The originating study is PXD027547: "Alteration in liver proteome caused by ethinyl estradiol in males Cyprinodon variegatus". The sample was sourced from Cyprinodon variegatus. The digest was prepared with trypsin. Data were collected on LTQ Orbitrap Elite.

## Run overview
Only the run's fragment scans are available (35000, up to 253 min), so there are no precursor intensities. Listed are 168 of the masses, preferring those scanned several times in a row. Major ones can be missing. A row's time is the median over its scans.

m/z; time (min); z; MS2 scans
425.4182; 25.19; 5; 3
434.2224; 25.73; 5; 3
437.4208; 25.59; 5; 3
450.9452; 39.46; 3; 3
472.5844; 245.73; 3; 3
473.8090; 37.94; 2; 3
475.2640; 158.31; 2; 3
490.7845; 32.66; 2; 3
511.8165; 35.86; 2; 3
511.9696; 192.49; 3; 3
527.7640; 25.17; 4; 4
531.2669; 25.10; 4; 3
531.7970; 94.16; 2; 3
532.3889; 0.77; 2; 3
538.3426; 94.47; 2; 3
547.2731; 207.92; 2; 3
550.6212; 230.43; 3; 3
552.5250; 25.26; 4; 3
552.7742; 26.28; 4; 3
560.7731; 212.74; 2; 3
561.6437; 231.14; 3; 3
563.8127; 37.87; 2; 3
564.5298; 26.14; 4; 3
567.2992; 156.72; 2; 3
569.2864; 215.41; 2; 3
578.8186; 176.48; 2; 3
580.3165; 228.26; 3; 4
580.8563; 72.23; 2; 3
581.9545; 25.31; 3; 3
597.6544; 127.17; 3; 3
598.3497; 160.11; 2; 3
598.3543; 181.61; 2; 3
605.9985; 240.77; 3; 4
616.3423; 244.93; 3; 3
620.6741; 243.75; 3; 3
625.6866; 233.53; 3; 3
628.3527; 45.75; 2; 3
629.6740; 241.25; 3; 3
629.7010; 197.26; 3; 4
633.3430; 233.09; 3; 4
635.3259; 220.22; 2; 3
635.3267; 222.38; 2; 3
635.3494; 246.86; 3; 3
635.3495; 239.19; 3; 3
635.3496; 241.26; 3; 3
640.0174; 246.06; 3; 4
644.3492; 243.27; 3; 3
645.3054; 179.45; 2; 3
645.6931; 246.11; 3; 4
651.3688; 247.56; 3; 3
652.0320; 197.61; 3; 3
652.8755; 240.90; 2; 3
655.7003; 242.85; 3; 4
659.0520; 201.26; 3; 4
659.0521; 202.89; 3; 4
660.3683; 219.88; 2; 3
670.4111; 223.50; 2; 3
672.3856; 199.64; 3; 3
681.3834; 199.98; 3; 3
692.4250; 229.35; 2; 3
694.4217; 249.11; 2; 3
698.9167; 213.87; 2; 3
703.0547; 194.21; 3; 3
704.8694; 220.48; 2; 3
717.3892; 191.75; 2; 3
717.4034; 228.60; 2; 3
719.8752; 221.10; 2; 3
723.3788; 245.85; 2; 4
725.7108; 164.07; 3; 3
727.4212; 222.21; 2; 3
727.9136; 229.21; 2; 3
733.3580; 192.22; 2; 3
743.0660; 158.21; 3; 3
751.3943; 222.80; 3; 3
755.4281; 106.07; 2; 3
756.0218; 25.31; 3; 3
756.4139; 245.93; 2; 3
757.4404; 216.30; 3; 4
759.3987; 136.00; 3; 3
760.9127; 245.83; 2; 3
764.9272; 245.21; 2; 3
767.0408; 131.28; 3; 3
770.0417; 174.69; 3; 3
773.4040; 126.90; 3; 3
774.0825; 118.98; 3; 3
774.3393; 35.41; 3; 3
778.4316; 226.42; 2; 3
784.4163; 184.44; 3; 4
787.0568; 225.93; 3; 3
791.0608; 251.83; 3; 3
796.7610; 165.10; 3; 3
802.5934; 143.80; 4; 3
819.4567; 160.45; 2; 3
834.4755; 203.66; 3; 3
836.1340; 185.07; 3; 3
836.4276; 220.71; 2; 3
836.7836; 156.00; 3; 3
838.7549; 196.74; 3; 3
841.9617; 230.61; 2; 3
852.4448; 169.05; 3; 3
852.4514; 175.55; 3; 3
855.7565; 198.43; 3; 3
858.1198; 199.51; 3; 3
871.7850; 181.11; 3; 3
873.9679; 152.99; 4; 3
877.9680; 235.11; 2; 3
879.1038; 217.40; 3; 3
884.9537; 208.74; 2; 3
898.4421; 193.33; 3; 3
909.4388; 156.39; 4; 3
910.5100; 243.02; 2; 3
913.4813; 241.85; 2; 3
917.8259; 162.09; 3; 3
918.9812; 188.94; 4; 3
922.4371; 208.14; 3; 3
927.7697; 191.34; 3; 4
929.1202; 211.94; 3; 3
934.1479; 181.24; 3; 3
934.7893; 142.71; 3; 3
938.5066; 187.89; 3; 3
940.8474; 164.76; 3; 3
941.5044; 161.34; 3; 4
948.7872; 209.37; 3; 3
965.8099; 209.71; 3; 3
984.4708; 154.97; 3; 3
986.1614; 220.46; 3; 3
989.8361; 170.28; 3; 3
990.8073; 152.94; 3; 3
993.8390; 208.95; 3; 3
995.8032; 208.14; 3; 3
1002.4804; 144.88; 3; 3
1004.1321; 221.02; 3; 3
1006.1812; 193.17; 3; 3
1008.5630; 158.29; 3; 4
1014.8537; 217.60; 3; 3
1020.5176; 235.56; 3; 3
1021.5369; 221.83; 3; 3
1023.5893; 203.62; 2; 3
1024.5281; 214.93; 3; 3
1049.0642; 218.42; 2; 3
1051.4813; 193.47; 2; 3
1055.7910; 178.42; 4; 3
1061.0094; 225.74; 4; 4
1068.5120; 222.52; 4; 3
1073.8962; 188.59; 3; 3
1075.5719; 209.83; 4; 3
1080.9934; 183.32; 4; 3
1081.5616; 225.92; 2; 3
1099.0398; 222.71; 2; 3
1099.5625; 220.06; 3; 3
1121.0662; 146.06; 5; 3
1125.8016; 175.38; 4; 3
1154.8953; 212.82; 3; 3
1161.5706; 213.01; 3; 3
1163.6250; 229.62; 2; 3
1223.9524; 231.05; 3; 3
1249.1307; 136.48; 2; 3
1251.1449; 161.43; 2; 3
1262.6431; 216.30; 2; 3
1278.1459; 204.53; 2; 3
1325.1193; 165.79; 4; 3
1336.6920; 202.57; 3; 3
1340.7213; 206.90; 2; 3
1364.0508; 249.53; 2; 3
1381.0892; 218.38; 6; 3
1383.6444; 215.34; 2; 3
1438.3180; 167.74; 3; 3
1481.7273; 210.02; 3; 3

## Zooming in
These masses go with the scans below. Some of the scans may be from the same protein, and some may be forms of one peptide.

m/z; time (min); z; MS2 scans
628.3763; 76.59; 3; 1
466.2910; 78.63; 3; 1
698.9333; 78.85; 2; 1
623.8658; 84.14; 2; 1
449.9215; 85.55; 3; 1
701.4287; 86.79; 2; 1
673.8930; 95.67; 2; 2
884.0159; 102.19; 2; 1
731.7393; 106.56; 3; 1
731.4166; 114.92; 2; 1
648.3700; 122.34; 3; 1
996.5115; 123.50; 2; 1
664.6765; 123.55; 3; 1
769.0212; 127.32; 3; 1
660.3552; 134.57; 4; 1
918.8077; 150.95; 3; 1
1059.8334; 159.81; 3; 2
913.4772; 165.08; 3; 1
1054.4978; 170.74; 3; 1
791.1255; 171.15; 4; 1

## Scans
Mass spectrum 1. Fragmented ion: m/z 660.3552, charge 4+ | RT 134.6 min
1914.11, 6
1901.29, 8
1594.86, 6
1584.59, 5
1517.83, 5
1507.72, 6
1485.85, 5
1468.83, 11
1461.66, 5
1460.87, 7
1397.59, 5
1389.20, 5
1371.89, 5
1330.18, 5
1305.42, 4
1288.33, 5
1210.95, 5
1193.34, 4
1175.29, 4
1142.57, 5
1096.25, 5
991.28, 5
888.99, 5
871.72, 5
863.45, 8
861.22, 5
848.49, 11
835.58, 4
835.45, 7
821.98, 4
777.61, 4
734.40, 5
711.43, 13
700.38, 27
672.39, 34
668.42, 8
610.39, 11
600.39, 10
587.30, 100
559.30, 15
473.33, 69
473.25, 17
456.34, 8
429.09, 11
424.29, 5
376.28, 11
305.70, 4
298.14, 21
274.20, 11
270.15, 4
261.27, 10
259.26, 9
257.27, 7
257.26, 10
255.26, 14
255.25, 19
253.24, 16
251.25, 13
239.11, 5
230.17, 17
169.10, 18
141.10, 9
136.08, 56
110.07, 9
Sequences that fit:
1) [+229.1629]-GGENIYPAEIEQFLHTHPK[+229.1629], confident
Protein: Medium-chain acyl-CoA ligase ACSF2, mitochondrial (A0A3Q2E2I4)
Annotation:
b4	587.30
y2	473.33
Y immonium	136.08
a5	672.39
b5	700.38
int. PAE	298.14
int. PA	169.10
b3	473.25
cleaved tag	230.17
a4	559.30
y4	711.43
y5	848.49
y3	610.39
y1	376.28
int. PA-CO	141.10
H immonium	110.07
b6	863.45
a6	835.45
int. HT	239.11
b9-H2O	1142.57
y3++	305.70

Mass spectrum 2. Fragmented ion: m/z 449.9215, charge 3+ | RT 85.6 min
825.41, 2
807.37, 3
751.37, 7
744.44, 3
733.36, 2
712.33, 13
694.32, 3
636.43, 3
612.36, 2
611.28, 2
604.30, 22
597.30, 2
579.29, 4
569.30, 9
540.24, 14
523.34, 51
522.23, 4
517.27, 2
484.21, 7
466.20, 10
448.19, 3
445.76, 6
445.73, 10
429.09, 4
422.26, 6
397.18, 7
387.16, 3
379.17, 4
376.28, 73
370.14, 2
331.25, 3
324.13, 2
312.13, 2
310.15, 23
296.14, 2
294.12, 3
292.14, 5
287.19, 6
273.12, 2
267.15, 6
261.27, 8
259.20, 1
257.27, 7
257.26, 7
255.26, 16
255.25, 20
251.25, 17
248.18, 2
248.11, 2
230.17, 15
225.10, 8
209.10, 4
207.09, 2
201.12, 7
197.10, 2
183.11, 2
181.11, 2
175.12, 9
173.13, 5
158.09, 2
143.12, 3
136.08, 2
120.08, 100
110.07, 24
Sequences that fit:
1) TAHSSLDLFK[+229.1629], confident
Protein: SPRY domain containing 4 (A0A3Q2FYZ7)
Annotation:
F immonium	120.08
y1	376.28
y2	523.34
H immonium	110.07
b3	310.15
cleaved tag	230.17
b7	712.33
b5-H2O	466.20
a6	569.30
int. HS	225.10
b5	484.21
b4	397.18
int. SL	201.12
b3-H2O	292.14
int. SL-CO	173.13
int. AH	209.10
b4-H2O	379.17
b6-H2O	579.29
int. HSS-H2O	294.12
b7-H2O	694.32
y3	636.43
int. HS-H2O	207.09
b6	597.30
int. HS-CO	197.10
b8	825.41
int. SL-H2O	183.11
int. HSS	312.13
int. AHS	296.14
int. AH-CO	181.11

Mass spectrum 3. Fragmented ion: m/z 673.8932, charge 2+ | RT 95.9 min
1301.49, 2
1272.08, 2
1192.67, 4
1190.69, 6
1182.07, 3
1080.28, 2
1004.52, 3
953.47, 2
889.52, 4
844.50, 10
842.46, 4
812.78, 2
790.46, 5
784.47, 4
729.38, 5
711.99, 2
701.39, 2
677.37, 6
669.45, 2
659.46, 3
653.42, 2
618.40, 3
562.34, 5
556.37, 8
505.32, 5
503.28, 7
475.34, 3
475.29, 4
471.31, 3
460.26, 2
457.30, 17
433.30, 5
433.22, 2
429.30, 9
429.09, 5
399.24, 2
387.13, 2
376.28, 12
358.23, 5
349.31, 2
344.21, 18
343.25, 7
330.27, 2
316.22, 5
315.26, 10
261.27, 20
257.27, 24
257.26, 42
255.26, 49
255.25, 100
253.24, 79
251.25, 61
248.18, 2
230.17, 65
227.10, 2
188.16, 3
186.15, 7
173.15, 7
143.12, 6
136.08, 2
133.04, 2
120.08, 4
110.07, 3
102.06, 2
Sequences that fit:
1) [+229.1629]-IC[+57.0215]PEIEK[+229.1629], probable
Protein: Medium-chain acyl-CoA ligase ACSF2, mitochondrial (A0A3Q2E2I4)
Annotation:
cleaved tag	230.17
y1	376.28
a1	315.26
y5	844.50
b2	503.28
b1	343.25
b4	729.38
y2	505.32
b5	842.46
a2	475.29
y3	618.40
y6	1004.52
a4	701.39
C(cam) immonium	133.04
E immonium	102.06
Likely also present: [+229.1629]-NIVLDEGK[+229.1629] [z=2] - y2 433.30, b2 457.30, b3 556.37, y3 562.34, b4 669.45, y4 677.37, b5 784.47, y5 790.46, y6 889.52

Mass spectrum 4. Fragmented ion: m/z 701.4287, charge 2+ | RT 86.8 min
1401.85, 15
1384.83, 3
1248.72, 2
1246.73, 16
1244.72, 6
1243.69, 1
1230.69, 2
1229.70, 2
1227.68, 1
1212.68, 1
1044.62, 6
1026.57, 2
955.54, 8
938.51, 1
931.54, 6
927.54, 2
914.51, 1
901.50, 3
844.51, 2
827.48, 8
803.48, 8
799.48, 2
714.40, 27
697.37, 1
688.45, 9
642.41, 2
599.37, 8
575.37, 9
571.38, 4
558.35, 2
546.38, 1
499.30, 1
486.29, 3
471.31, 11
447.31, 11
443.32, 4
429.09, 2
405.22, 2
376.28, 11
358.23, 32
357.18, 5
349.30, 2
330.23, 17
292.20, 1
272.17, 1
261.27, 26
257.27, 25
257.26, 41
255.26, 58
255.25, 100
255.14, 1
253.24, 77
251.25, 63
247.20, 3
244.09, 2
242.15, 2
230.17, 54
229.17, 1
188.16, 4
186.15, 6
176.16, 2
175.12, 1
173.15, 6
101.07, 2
Sequences that fit:
1) [+229.1629]-QLQDLQAK[+229.1629], confident
Protein: Medium-chain acyl-CoA ligase ACSF2, mitochondrial (A0A3Q2E2I4)
Annotation:
cleaved tag	230.17
b1	358.23
b4	714.40
a1	330.23
precursor	1401.85
y1	376.28
y2	447.31
b2	471.31
y4	688.45
y3	575.37
y5	803.48
b5	827.48
b3	599.37
b6	955.54
y6	931.54
y7	1044.62
int. LQD	357.18
a2	443.32
a3	571.38
b7	1026.57
y3-NH3	558.35
Q immonium	101.07
a5	799.48
a6	927.54
b4-NH3	697.37
y6-NH3	914.51
b6-NH3	938.51

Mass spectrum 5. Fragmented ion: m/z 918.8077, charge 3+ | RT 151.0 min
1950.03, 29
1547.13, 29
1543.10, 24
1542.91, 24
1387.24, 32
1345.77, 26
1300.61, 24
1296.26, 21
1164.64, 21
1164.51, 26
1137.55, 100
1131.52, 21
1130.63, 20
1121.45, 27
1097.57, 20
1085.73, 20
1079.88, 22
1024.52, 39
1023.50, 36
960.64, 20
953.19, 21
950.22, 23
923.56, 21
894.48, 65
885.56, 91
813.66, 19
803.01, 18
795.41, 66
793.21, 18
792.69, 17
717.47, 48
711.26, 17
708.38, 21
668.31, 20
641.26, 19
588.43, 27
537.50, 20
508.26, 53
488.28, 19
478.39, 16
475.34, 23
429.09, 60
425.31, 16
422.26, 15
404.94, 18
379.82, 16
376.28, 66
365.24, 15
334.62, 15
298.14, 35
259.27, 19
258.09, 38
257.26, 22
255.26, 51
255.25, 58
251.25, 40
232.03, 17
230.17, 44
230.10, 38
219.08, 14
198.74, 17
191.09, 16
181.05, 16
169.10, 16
Sequences that fit:
1) [+229.1629]-YDLSSVEGGIM[+15.9949]AGSPC[+57.0215]PAELVK[+229.1629], confident
Protein: Medium-chain acyl-CoA ligase ACSF2, mitochondrial (A0A3Q2E2I4)
Annotation:
b9	1137.55
y6	885.56
b5	795.41
y1	376.28
b6	894.48
b2	508.26
y4	717.47
cleaved tag	230.17
int. PAE	298.14
y3	588.43
y2	475.34
b4	708.38
int. PC[+57.0215]PAEL	668.31
a1	365.24

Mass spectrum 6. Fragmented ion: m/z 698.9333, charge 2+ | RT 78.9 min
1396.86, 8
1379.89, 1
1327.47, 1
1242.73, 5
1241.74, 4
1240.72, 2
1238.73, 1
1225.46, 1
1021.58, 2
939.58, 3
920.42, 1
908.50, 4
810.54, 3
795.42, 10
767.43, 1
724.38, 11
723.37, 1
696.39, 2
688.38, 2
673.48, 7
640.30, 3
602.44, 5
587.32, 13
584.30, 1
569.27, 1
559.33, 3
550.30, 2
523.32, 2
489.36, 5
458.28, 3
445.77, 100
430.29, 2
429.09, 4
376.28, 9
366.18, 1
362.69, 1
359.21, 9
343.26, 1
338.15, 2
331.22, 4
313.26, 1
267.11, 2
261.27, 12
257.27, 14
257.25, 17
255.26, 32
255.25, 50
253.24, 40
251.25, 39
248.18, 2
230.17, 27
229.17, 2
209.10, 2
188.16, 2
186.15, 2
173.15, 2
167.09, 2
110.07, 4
Sequences that fit:
1) [+229.1629]-EVEHALLK[+229.1629], confident
Protein: Medium-chain acyl-CoA ligase ACSF2, mitochondrial (A0A3Q2E2I4)
Annotation:
cleaved tag	230.17
b3	587.32
b4	724.38
b5	795.42
y1	376.28
b1	359.21
precursor	1396.86
y4	673.48
y3	602.44
y2	489.36
H immonium	110.07
a1	331.22
b6	908.50
a3	559.33
b2	458.28
y5	810.54
y6	939.58
a4	696.39
a2	430.29
b7	1021.58
a5	767.43
b4++	362.69

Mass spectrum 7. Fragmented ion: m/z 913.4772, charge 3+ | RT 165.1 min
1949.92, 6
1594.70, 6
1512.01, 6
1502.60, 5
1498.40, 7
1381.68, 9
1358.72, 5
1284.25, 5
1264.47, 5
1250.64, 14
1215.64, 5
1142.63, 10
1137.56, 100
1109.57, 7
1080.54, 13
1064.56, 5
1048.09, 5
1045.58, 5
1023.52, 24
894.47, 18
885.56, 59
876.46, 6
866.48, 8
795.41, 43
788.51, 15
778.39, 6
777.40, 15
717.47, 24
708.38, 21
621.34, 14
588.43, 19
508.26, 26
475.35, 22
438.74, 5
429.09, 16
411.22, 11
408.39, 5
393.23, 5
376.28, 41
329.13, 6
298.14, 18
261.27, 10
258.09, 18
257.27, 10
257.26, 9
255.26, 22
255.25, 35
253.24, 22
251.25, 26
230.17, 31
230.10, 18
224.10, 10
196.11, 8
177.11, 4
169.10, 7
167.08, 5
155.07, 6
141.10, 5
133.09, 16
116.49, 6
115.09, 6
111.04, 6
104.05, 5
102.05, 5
Compared with scan 5, this peptide measures about 15.99 Da lighter. Shared peaks include scan 5's b5, b6, b9, y1, y2, y3, y4 and y6.
Sequences that fit:
1) [+229.1629]-YDLSSVEGGIMAGSPC[+57.0215]PAELVK[+229.1629], confident
Protein: Medium-chain acyl-CoA ligase ACSF2, mitochondrial (A0A3Q2E2I4)
Annotation:
b9	1137.56
y6	885.56
b5	795.41
y1	376.28
cleaved tag	230.17
b2	508.26
b7	1023.52
y4	717.47
y2	475.35
b4	708.38
y3	588.43
b6	894.47
int. PC[+57.0215]-CO	230.10
int. PC[+57.0215]	258.09
int. PAE	298.14
y5	788.51
b5-H2O	777.40
b3	621.34
b10	1250.64
b8	1080.54
int. PAEL	411.22
y8	1142.63
b11	1381.68
a6	866.48
a9	1109.57
int. PA	169.10
b6-H2O	876.46
int. C[+57.0215]PA	329.13
E immonium	102.05
y7	1045.58
b1	393.23
int. PA-CO	141.10
M immonium	104.05

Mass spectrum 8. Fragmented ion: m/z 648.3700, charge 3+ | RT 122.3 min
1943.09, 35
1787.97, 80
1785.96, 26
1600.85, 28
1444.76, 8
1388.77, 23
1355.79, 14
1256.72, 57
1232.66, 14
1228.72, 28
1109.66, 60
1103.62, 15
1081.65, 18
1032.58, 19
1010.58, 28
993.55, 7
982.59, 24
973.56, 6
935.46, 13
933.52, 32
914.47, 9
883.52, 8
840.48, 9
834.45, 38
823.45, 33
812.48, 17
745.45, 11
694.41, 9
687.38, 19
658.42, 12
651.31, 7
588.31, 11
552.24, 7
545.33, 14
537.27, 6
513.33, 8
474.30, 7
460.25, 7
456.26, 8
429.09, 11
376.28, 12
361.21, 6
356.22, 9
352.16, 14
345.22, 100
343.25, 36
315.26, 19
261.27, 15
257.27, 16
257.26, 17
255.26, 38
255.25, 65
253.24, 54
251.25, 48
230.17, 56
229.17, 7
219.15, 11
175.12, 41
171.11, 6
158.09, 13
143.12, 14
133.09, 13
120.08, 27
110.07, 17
Sequences that fit:
1) [+229.1629]-LPDREAVVFVQDGIR, confident
Protein: Medium-chain acyl-CoA ligase ACSF2, mitochondrial (A0A3Q2E2I4)
Annotation:
y3	345.22
b8	1109.66
b9	1256.72
cleaved tag	230.17
y1	175.12
y7	834.45
b1	343.25
precursor	1943.09
b5-NH3	823.45
y8	933.52
y14	1600.85
a9	1228.72
b7	1010.58
F immonium	120.08
a7	982.59
y12	1388.77
a1	315.26
y6	687.38
y9	1032.58
a8	1081.65
a5	812.48
y10	1103.62
y11	1232.66
b10	1355.79
int. AV-CO	143.12
y1-NH3	158.09
y5	588.31
b4-NH3	694.41
b5	840.48
b4++	356.22
b6++	456.26
y4	460.25
b7-NH3	993.55
int. AV	171.11
Likely also present: [+229.1629]-MIALSIDNVEDHK[+229.1629] [z=3] - y1 376.28, b2 474.30, y2 513.33, b3 545.33, b4 658.42, b5 745.45, b7 973.56

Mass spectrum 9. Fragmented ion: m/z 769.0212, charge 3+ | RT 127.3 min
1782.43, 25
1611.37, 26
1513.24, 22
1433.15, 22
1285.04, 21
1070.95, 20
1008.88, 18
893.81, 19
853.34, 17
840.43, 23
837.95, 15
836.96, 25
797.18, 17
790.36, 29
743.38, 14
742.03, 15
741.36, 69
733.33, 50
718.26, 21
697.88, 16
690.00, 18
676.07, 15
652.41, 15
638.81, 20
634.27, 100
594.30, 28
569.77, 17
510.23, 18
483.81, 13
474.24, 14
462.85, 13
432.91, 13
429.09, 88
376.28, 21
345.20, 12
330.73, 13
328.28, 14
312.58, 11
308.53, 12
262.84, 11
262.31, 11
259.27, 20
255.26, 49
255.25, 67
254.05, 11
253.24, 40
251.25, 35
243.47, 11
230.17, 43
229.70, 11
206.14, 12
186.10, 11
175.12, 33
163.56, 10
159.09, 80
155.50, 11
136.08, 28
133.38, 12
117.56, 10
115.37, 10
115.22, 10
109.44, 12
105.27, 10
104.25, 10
Sequences that fit:
1) [+229.1629]-DEC[+57.0215]VGNNSSSWVFGYAQR, confident
Protein: SPRY domain containing 4 (A0A3Q2FYZ7)
Annotation:
b3	634.27
W immonium	159.09
y6	741.36
b4	733.33
cleaved tag	230.17
y1	175.12
b5	790.36
y5	594.30
Y immonium	136.08
y7	840.43
b2	474.24
b1	345.20

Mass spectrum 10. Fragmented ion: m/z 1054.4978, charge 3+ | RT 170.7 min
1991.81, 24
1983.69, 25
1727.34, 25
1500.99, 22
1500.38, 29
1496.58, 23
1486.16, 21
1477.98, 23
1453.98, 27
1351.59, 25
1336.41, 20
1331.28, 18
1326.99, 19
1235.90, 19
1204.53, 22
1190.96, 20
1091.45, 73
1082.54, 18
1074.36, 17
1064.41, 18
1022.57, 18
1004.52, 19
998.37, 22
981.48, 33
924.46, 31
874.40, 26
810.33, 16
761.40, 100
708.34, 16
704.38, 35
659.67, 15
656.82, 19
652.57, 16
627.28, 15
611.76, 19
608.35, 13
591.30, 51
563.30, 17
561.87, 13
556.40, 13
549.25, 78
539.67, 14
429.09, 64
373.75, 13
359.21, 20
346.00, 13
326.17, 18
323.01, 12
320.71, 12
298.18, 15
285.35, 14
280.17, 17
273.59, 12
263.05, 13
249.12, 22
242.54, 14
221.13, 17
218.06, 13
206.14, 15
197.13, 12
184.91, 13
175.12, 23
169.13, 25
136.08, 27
Sequences that fit:
1) [+229.1629]-EMTIGYGTTENSPVTFLGC[+57.0215]PLDNMER, confident
Protein: Medium-chain acyl-CoA ligase ACSF2, mitochondrial (A0A3Q2E2I4)
Annotation:
b5	761.40
y4	549.25
y9	1091.45
b3	591.30
b4	704.38
b7	981.48
b6	924.46
Y immonium	136.08
y7	874.40
y11	1351.59
y1	175.12
y10	1204.53
b1	359.21
int. PLD	326.17
b8	1082.54
a3	563.30
int. PVT-H2O	280.17
int. PVT	298.18

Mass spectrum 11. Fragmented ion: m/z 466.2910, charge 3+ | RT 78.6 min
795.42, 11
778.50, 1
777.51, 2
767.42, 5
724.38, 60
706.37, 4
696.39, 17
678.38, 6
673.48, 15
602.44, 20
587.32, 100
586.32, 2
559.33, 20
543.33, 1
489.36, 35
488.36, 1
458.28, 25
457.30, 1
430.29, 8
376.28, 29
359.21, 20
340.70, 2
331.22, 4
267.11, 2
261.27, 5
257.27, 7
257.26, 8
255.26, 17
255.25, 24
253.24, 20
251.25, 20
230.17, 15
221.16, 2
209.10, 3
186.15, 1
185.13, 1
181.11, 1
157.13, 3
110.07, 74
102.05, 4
The same neutral mass as scan 6, at another charge and at about the same time. Shared peaks include that scan's b2, b3, b4, b5, y1, y2, y3 and y4.
Sequences that fit:
1) [+229.1629]-EVEHALLK[+229.1629], confident
Protein: Medium-chain acyl-CoA ligase ACSF2, mitochondrial (A0A3Q2E2I4)
Annotation:
b3	587.32
H immonium	110.07
b4	724.38
y2	489.36
y1	376.28
b2	458.28
y3	602.44
a3	559.33
b1	359.21
a4	696.39
y4	673.48
cleaved tag	230.17
b5	795.42
a2	430.29
a5	767.42
a1	331.22
b4-H2O	706.37
E immonium	102.05
int. AL-CO	157.13
int. HA	209.10
int. EH	267.11
int. HA-CO	181.11
int. AL	185.13

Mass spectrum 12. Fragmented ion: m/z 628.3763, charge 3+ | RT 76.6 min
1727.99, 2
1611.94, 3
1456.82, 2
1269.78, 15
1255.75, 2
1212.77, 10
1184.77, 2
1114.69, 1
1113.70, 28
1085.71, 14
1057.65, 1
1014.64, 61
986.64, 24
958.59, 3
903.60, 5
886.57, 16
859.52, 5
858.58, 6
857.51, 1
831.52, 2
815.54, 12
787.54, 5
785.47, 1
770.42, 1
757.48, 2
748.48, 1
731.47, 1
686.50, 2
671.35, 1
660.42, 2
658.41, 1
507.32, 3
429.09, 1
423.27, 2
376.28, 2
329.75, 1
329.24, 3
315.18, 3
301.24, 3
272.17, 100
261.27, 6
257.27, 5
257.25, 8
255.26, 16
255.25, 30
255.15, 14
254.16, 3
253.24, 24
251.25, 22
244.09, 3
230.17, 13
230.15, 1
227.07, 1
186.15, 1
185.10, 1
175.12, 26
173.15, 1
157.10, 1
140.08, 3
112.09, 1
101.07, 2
Sequences that fit:
1) [+229.1629]-VK[+229.1629]EAQVVGVQDPR, confident
Protein: Medium-chain acyl-CoA ligase ACSF2, mitochondrial (A0A3Q2E2I4)
Annotation:
y2	272.17
b5	1014.64
b6	1113.70
y1	175.12
a5	986.64
b4	886.57
b8	1269.78
a6	1085.71
y2-NH3	255.15
cleaved tag	230.17
b3	815.54
b7	1212.77
a4	858.58
a3	787.54
int. QD	244.09
a1	301.24
b11	1611.94
b1	329.24
y2-H2O	254.16
b2	686.50
Q immonium	101.07
a7	1184.77
y6	671.35
R-NH3 immonium	112.09
int. VG	157.10
y7	770.42

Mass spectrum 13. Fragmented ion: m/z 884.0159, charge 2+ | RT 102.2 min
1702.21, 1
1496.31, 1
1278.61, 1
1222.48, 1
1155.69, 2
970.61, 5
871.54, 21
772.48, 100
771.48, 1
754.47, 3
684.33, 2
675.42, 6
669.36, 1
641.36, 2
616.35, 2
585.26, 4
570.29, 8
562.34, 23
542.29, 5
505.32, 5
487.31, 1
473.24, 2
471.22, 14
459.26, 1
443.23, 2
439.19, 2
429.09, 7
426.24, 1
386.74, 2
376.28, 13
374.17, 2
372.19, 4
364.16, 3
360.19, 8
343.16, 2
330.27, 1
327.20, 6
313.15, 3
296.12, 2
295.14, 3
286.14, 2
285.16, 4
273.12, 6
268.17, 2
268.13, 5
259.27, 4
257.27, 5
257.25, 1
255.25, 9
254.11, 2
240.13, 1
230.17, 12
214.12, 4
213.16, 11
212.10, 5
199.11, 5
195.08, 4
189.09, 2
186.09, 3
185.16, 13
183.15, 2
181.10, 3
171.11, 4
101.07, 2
Sequences that fit:
1) IVNPTSGQVVPLGEK[+229.1629], confident
Protein: Medium-chain acyl-CoA ligase ACSF2, mitochondrial (A0A3Q2E2I4)
Annotation:
y5	772.48
y3	562.34
y6	871.54
int. PTSGQ	471.22
a2	185.16
y1	376.28
cleaved tag	230.17
b2	213.16
int. PTSGQV	570.29
y4	675.42
int. SGQ	273.12
b3	327.20
int. NP	212.10
int. PTS-H2O	268.13
int. PT	199.11
y7	970.61
y2	505.32
int. LG	171.11
int. SGQV	372.19
int. GQV	285.16
int. VN	214.12
int. NPT	313.15
int. GQ	186.09
int. PT-H2O	181.10
int. NPT-H2O	295.14
y5-H2O	754.47
y9	1155.69
int. TSGQ	374.17
int. PTS	286.14
int. PLG	268.17
a7	641.36
int. PTSG	343.16
int. TS	189.09
Q immonium	101.07
b7	669.36
y2-H2O	487.31

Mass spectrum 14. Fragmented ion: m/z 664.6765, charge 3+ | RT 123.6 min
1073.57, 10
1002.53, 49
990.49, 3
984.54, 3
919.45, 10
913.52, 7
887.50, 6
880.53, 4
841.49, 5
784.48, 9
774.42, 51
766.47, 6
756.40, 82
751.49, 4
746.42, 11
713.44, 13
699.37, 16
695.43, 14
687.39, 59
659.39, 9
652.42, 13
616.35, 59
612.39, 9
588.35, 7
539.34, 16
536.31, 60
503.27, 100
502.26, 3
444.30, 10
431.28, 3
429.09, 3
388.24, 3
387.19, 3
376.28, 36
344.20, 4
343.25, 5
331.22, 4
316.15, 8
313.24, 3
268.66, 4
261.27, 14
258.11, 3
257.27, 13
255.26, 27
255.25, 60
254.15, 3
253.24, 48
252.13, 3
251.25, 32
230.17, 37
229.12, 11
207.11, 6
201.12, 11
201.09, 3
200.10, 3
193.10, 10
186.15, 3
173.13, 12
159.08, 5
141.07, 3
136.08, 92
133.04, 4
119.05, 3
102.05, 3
Sequences that fit:
1) [+229.1629]-TGDIASLDAYGYC[+57.0215]K[+229.1629], confident
Protein: Medium-chain acyl-CoA ligase ACSF2, mitochondrial (A0A3Q2E2I4)
Annotation:
b3	503.27
Y immonium	136.08
y4	756.40
y2	536.31
b5	687.39
b4	616.35
b6	774.42
b8	1002.53
cleaved tag	230.17
y1	376.28
y3	699.37
int. SL-CO	173.13
a6	746.42
int. SL	201.12
int. DI	229.12
y5	919.45
b9	1073.57
a5	659.39
int. SLD	316.15
a4	588.35
b7	887.50
int. AS	159.08
C(cam) immonium	133.04
b1	331.22
y2++	268.66
y6	990.49
b2	388.24
int. DIAS	387.19
int. AS-H2O	141.07
Likely also present: [+229.1629]-LTPATAEAQEVIYK[+229.1629] [z=3] - b2 444.30, y2 539.34, b4 612.39, y3 652.42, b5 713.44, y4 751.49, b6 784.48, y5 880.53, b7 913.52

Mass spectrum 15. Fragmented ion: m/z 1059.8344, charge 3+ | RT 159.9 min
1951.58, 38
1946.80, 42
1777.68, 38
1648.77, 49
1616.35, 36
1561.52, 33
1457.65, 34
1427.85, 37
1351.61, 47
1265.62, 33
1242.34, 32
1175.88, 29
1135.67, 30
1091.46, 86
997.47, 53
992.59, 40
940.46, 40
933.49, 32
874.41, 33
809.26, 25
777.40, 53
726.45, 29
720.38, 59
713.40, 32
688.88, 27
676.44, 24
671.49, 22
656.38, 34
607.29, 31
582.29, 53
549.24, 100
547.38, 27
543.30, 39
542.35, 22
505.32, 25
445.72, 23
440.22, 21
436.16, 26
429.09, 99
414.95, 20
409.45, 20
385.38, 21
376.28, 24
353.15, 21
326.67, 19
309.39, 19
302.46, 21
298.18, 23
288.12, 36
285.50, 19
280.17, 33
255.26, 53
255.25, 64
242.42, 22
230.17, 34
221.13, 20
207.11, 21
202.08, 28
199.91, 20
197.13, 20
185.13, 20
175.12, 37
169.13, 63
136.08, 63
Relative to scan 10, the neutral mass is about 16.01 Da heavier. Shared peaks include that scan's y1, y4, y7, y9 and y11. Shifted by that mass: scan 10's b4 to 720.38, b5 to 777.40, b6 to 940.46, b7 to 997.47.
Sequences that fit:
1) [+229.1629]-EM[+15.9949]TIGYGTTENSPVTFLGC[+57.0215]PLDNMER, probable
Protein: Medium-chain acyl-CoA ligase ACSF2, mitochondrial (A0A3Q2E2I4)
Annotation:
y4	549.24
y9	1091.46
Y immonium	136.08
b4	720.38
b7	997.47
b5	777.40
y14	1648.77
y11	1351.61
b6	940.46
b3-CH4SO	543.30
y1	175.12
cleaved tag	230.17
b4-CH4SO	656.38
int. PVT-H2O	280.17
y7	874.41
b5-CH4SO	713.40
b3	607.29
int. PVT	298.18
int. PLDN	440.22

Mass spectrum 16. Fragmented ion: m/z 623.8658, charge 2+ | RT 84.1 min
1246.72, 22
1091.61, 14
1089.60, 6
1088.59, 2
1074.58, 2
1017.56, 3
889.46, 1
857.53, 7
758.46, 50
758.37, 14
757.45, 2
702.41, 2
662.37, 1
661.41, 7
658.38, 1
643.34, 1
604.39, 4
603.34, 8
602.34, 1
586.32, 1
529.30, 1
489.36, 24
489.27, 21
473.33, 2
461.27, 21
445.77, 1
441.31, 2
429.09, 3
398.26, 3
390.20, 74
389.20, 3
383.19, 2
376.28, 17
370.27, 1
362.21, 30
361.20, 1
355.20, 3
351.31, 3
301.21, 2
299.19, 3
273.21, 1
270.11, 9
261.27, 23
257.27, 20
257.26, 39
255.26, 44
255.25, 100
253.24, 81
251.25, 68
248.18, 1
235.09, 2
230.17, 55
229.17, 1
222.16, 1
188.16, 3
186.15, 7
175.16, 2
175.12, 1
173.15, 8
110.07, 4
Sequences that fit:
1) [+229.1629]-C[+57.0215]VPGDLK[+229.1629], confident
Protein: Medium-chain acyl-CoA ligase ACSF2, mitochondrial (A0A3Q2E2I4)
Annotation:
b1	390.20
cleaved tag	230.17
y5	758.46
a1	362.21
y2	489.36
precursor	1246.72
b2	489.27
a2	461.27
y1	376.28
b5	758.37
int. PGD	270.11
y4	661.41
y6	857.53
y3	604.39
int. PGDL	383.19
b3	586.32
b4	643.34

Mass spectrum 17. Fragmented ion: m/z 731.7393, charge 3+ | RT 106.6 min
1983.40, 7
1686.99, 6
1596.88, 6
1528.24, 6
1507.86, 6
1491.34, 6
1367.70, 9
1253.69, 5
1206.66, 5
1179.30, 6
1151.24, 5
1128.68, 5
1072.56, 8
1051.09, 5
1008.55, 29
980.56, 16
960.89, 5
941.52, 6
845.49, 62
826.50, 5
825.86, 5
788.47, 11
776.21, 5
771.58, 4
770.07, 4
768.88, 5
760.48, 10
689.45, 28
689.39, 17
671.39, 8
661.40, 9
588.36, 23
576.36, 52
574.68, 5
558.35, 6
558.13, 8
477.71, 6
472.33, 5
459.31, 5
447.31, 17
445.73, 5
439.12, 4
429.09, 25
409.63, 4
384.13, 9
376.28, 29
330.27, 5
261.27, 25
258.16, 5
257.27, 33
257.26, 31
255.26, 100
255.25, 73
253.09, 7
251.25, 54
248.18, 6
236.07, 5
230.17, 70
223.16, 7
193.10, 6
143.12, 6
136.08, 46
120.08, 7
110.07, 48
Sequences that fit:
1) K[+229.1629]TETVGYIMDHIEAK[+229.1629], confident
Protein: Medium-chain acyl-CoA ligase ACSF2, mitochondrial (A0A3Q2E2I4)
Annotation:
cleaved tag	230.17
b6	845.49
y3	576.36
H immonium	110.07
Y immonium	136.08
b7	1008.55
y1	376.28
b3	588.36
y2	447.31
a7	980.56
b5	788.47
a5	760.48
b10	1367.70
int. MDH	384.13
y7	1072.56
b4-H2O	671.39
y6	941.52
y3-H2O	558.35
a1	330.27
b2	459.31
y5	826.50

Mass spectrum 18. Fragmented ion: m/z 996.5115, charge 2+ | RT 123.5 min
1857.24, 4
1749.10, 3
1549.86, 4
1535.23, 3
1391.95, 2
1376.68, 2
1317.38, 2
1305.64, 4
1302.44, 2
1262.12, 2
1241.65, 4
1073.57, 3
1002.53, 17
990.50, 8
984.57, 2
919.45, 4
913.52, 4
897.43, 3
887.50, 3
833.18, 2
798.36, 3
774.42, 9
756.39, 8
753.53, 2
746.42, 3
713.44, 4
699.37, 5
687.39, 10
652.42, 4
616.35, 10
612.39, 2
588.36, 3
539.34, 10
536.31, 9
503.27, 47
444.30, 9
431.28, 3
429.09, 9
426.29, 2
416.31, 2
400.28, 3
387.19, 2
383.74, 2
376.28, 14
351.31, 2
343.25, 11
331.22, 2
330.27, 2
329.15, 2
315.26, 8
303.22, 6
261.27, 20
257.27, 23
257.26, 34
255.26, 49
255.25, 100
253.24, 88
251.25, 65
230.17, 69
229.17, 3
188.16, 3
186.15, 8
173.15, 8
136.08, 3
Same neutral mass as scan 14, at another charge and at about the same time. The peaks in common include that scan's b8, b9, y1, y2, y3, y4, y5 and y6.
Sequences that fit:
1) [+229.1629]-TGDIASLDAYGYC[+57.0215]K[+229.1629], confident
Protein: Medium-chain acyl-CoA ligase ACSF2, mitochondrial (A0A3Q2E2I4)
Annotation:
cleaved tag	230.17
b3	503.27
b8	1002.53
y1	376.28
b4	616.35
b5	687.39
b6	774.42
y2	536.31
y4	756.39
y6	990.50
a1	303.22
y3	699.37
y5	919.45
y9	1305.64
b9	1073.57
b7	887.50
Y immonium	136.08
a6	746.42
a4	588.36
int. DIAS	387.19
b1	331.22
y10	1376.68
Likely also present: [+229.1629]-LTPATAEAQEVIYK[+229.1629] [z=2] - b2 444.30, y2 539.34, b4 612.39, y3 652.42, b5 713.44, b7 913.52, b10 1241.65

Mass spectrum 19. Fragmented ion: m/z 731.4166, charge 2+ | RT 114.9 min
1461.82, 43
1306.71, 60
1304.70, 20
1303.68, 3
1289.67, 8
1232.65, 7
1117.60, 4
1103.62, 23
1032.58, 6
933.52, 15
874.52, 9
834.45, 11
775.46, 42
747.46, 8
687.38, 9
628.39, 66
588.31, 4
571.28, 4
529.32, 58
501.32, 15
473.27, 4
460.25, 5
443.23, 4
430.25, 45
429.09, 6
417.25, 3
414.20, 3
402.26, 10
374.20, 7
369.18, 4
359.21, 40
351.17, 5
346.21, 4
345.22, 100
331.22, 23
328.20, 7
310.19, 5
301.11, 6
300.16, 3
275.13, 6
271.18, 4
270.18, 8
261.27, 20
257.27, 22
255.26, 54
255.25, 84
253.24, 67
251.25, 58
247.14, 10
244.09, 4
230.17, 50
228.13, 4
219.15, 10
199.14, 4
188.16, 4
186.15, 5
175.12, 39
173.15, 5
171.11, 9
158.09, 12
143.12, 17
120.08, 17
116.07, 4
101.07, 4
Against scan 8, this peptide measures about 481.27 Da lighter. Recurring here: that scan's y3, y4, y5, y6, y7, y8, y9 and y10. Shifted by that mass: scan 8's b5 to 359.21 (b1 here), b7 to 529.32 (b3 here), b8 to 628.39 (b4 here), b9 to 775.46 (b5 here), b10 to 874.52 (b6 here).
Sequences that fit:
1) [+229.1629]-EAVVFVQDGIR, confident
Protein: Medium-chain acyl-CoA ligase ACSF2, mitochondrial (A0A3Q2E2I4)
Annotation:
y3	345.22
b4	628.39
b3	529.32
cleaved tag	230.17
b2	430.25
precursor	1461.82
b5	775.46
b1	359.21
y1	175.12
a1	331.22
y10	1103.62
F immonium	120.08
int. AV-CO	143.12
y8	933.52
a3	501.32
y1-NH3	158.09
y7	834.45
int. VF-CO	219.15
a2	402.26
int. VF	247.14
b6	874.52
int. AV	171.11
y6	687.38
int. AVV	270.18
a5	747.46
y3-NH3	328.20
y9	1032.58
int. QDG	301.11
y4	460.25
int. VQ	228.13
int. QD	244.09
y5	588.31
Q immonium	101.07
y5-NH3	571.28
int. VVF	346.21
y2-NH3	271.18
b8	1117.60
y4-NH3	443.23
int. VV	199.14
int. AVVF	417.25
int. QDGI	414.20

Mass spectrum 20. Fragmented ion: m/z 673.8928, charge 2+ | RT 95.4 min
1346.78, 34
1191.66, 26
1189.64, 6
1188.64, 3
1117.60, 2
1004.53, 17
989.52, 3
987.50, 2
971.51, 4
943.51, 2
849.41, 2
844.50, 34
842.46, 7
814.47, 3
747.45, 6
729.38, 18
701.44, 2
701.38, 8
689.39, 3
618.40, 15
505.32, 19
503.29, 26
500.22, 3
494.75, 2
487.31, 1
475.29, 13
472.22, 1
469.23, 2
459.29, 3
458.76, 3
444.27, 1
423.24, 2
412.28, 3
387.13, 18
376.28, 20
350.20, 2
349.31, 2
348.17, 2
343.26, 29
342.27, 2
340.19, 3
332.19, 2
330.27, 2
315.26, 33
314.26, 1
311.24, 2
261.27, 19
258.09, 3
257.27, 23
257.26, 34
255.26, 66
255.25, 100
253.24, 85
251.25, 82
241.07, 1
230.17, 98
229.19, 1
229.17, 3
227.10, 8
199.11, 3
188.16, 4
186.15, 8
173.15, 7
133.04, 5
The same precursor as scan 3. The peaks in common include scan 3's b2, b4, b5, y1, y2, y3, y5 and y6.
Sequences that fit:
1) [+229.1629]-IC[+57.0215]PEIEK[+229.1629], confident
Protein: Medium-chain acyl-CoA ligase ACSF2, mitochondrial (A0A3Q2E2I4)
Annotation:
cleaved tag	230.17
y5	844.50
precursor	1346.78
a1	315.26
b1	343.26
b2	503.29
y1	376.28
y2	505.32
b4	729.38
int. C[+57.0215]PE	387.13
y6	1004.53
y3	618.40
a2	475.29
a4	701.38
b5	842.46
y4	747.45
C(cam) immonium	133.04
b6	971.51
a5	814.47
int. C[+57.0215]PEI	500.22
int. PEI	340.19
int. PEIE	469.23
a6	943.51
y6-NH3	987.50
y2-H2O	487.31

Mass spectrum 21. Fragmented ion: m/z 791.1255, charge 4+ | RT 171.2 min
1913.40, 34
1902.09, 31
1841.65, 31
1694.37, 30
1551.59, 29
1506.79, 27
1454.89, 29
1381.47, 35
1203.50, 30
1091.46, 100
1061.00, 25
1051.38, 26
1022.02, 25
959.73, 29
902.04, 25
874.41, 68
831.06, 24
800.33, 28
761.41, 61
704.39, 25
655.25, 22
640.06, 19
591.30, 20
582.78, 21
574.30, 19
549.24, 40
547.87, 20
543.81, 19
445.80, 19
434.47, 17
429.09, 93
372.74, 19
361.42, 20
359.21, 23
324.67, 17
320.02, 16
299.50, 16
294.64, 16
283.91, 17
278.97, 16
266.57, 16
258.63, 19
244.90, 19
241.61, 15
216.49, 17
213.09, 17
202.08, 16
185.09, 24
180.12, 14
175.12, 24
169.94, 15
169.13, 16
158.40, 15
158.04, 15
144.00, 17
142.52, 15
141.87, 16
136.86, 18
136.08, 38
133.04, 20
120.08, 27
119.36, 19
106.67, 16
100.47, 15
The same neutral mass as scan 10, at another charge and at about the same time. Recurring here: scan 10's b1, b3, b4, b5, y1, y4, y7 and y9.
Sequences that fit:
1) [+229.1629]-EMTIGYGTTENSPVTFLGC[+57.0215]PLDNMER, probable
Protein: Medium-chain acyl-CoA ligase ACSF2, mitochondrial (A0A3Q2E2I4)
Annotation:
y9	1091.46
y7	874.41
b5	761.41
y4	549.24
Y immonium	136.08
F immonium	120.08
b4	704.39
y1	175.12
b1	359.21
C(cam) immonium	133.04
b3	591.30

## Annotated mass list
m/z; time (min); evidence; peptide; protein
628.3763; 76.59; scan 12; [+229.1629]-VK[+229.1629]EAQVVGVQDPR; Medium-chain acyl-CoA ligase ACSF2, mitochondrial (A0A3Q2E2I4)
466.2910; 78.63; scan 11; [+229.1629]-EVEHALLK[+229.1629]; Medium-chain acyl-CoA ligase ACSF2, mitochondrial (A0A3Q2E2I4)
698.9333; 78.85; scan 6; [+229.1629]-EVEHALLK[+229.1629]; Medium-chain acyl-CoA ligase ACSF2, mitochondrial (A0A3Q2E2I4)
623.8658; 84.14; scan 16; [+229.1629]-C[+57.0215]VPGDLK[+229.1629]; Medium-chain acyl-CoA ligase ACSF2, mitochondrial (A0A3Q2E2I4)
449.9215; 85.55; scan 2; TAHSSLDLFK[+229.1629]; SPRY domain containing 4 (A0A3Q2FYZ7)
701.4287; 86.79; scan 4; [+229.1629]-QLQDLQAK[+229.1629]; Medium-chain acyl-CoA ligase ACSF2, mitochondrial (A0A3Q2E2I4)
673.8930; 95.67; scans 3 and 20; [+229.1629]-IC[+57.0215]PEIEK[+229.1629]; Medium-chain acyl-CoA ligase ACSF2, mitochondrial (A0A3Q2E2I4)
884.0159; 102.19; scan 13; IVNPTSGQVVPLGEK[+229.1629]; Medium-chain acyl-CoA ligase ACSF2, mitochondrial (A0A3Q2E2I4)
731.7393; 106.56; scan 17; K[+229.1629]TETVGYIMDHIEAK[+229.1629]; Medium-chain acyl-CoA ligase ACSF2, mitochondrial (A0A3Q2E2I4)
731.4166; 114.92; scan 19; [+229.1629]-EAVVFVQDGIR; Medium-chain acyl-CoA ligase ACSF2, mitochondrial (A0A3Q2E2I4)
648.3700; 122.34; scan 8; [+229.1629]-LPDREAVVFVQDGIR; Medium-chain acyl-CoA ligase ACSF2, mitochondrial (A0A3Q2E2I4)
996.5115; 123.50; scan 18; [+229.1629]-TGDIASLDAYGYC[+57.0215]K[+229.1629]; Medium-chain acyl-CoA ligase ACSF2, mitochondrial (A0A3Q2E2I4)
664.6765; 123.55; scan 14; [+229.1629]-TGDIASLDAYGYC[+57.0215]K[+229.1629]; Medium-chain acyl-CoA ligase ACSF2, mitochondrial (A0A3Q2E2I4)
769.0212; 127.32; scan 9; [+229.1629]-DEC[+57.0215]VGNNSSSWVFGYAQR; SPRY domain containing 4 (A0A3Q2FYZ7)
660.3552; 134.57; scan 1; [+229.1629]-GGENIYPAEIEQFLHTHPK[+229.1629]; Medium-chain acyl-CoA ligase ACSF2, mitochondrial (A0A3Q2E2I4)
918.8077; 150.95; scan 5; [+229.1629]-YDLSSVEGGIM[+15.9949]AGSPC[+57.0215]PAELVK[+229.1629]; Medium-chain acyl-CoA ligase ACSF2, mitochondrial (A0A3Q2E2I4)
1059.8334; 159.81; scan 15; [+229.1629]-EM[+15.9949]TIGYGTTENSPVTFLGC[+57.0215]PLDNMER; Medium-chain acyl-CoA ligase ACSF2, mitochondrial (A0A3Q2E2I4)
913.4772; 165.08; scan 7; [+229.1629]-YDLSSVEGGIMAGSPC[+57.0215]PAELVK[+229.1629]; Medium-chain acyl-CoA ligase ACSF2, mitochondrial (A0A3Q2E2I4)
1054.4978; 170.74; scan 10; [+229.1629]-EMTIGYGTTENSPVTFLGC[+57.0215]PLDNMER; Medium-chain acyl-CoA ligase ACSF2, mitochondrial (A0A3Q2E2I4)
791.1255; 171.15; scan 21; [+229.1629]-EMTIGYGTTENSPVTFLGC[+57.0215]PLDNMER; Medium-chain acyl-CoA ligase ACSF2, mitochondrial (A0A3Q2E2I4)

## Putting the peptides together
- Scans 1, 3, 4, 5, 6, 7, 8, 10, 11, 12, 13, 14, 15, 16, 17, 18, 19, 20 and 21: 13 peptides of Medium-chain acyl-CoA ligase ACSF2, mitochondrial (A0A3Q2E2I4). These scans cover residues 83-97, 160-167, 191-204, 241-248, 367-388, 398-453, 486-499 and 511-542 of its 609 residues.
- Scans 2 and 9: 2 peptides of SPRY domain containing 4 (A0A3Q2FYZ7). These scans cover residues 54-63 and 128-145 of its 224 residues.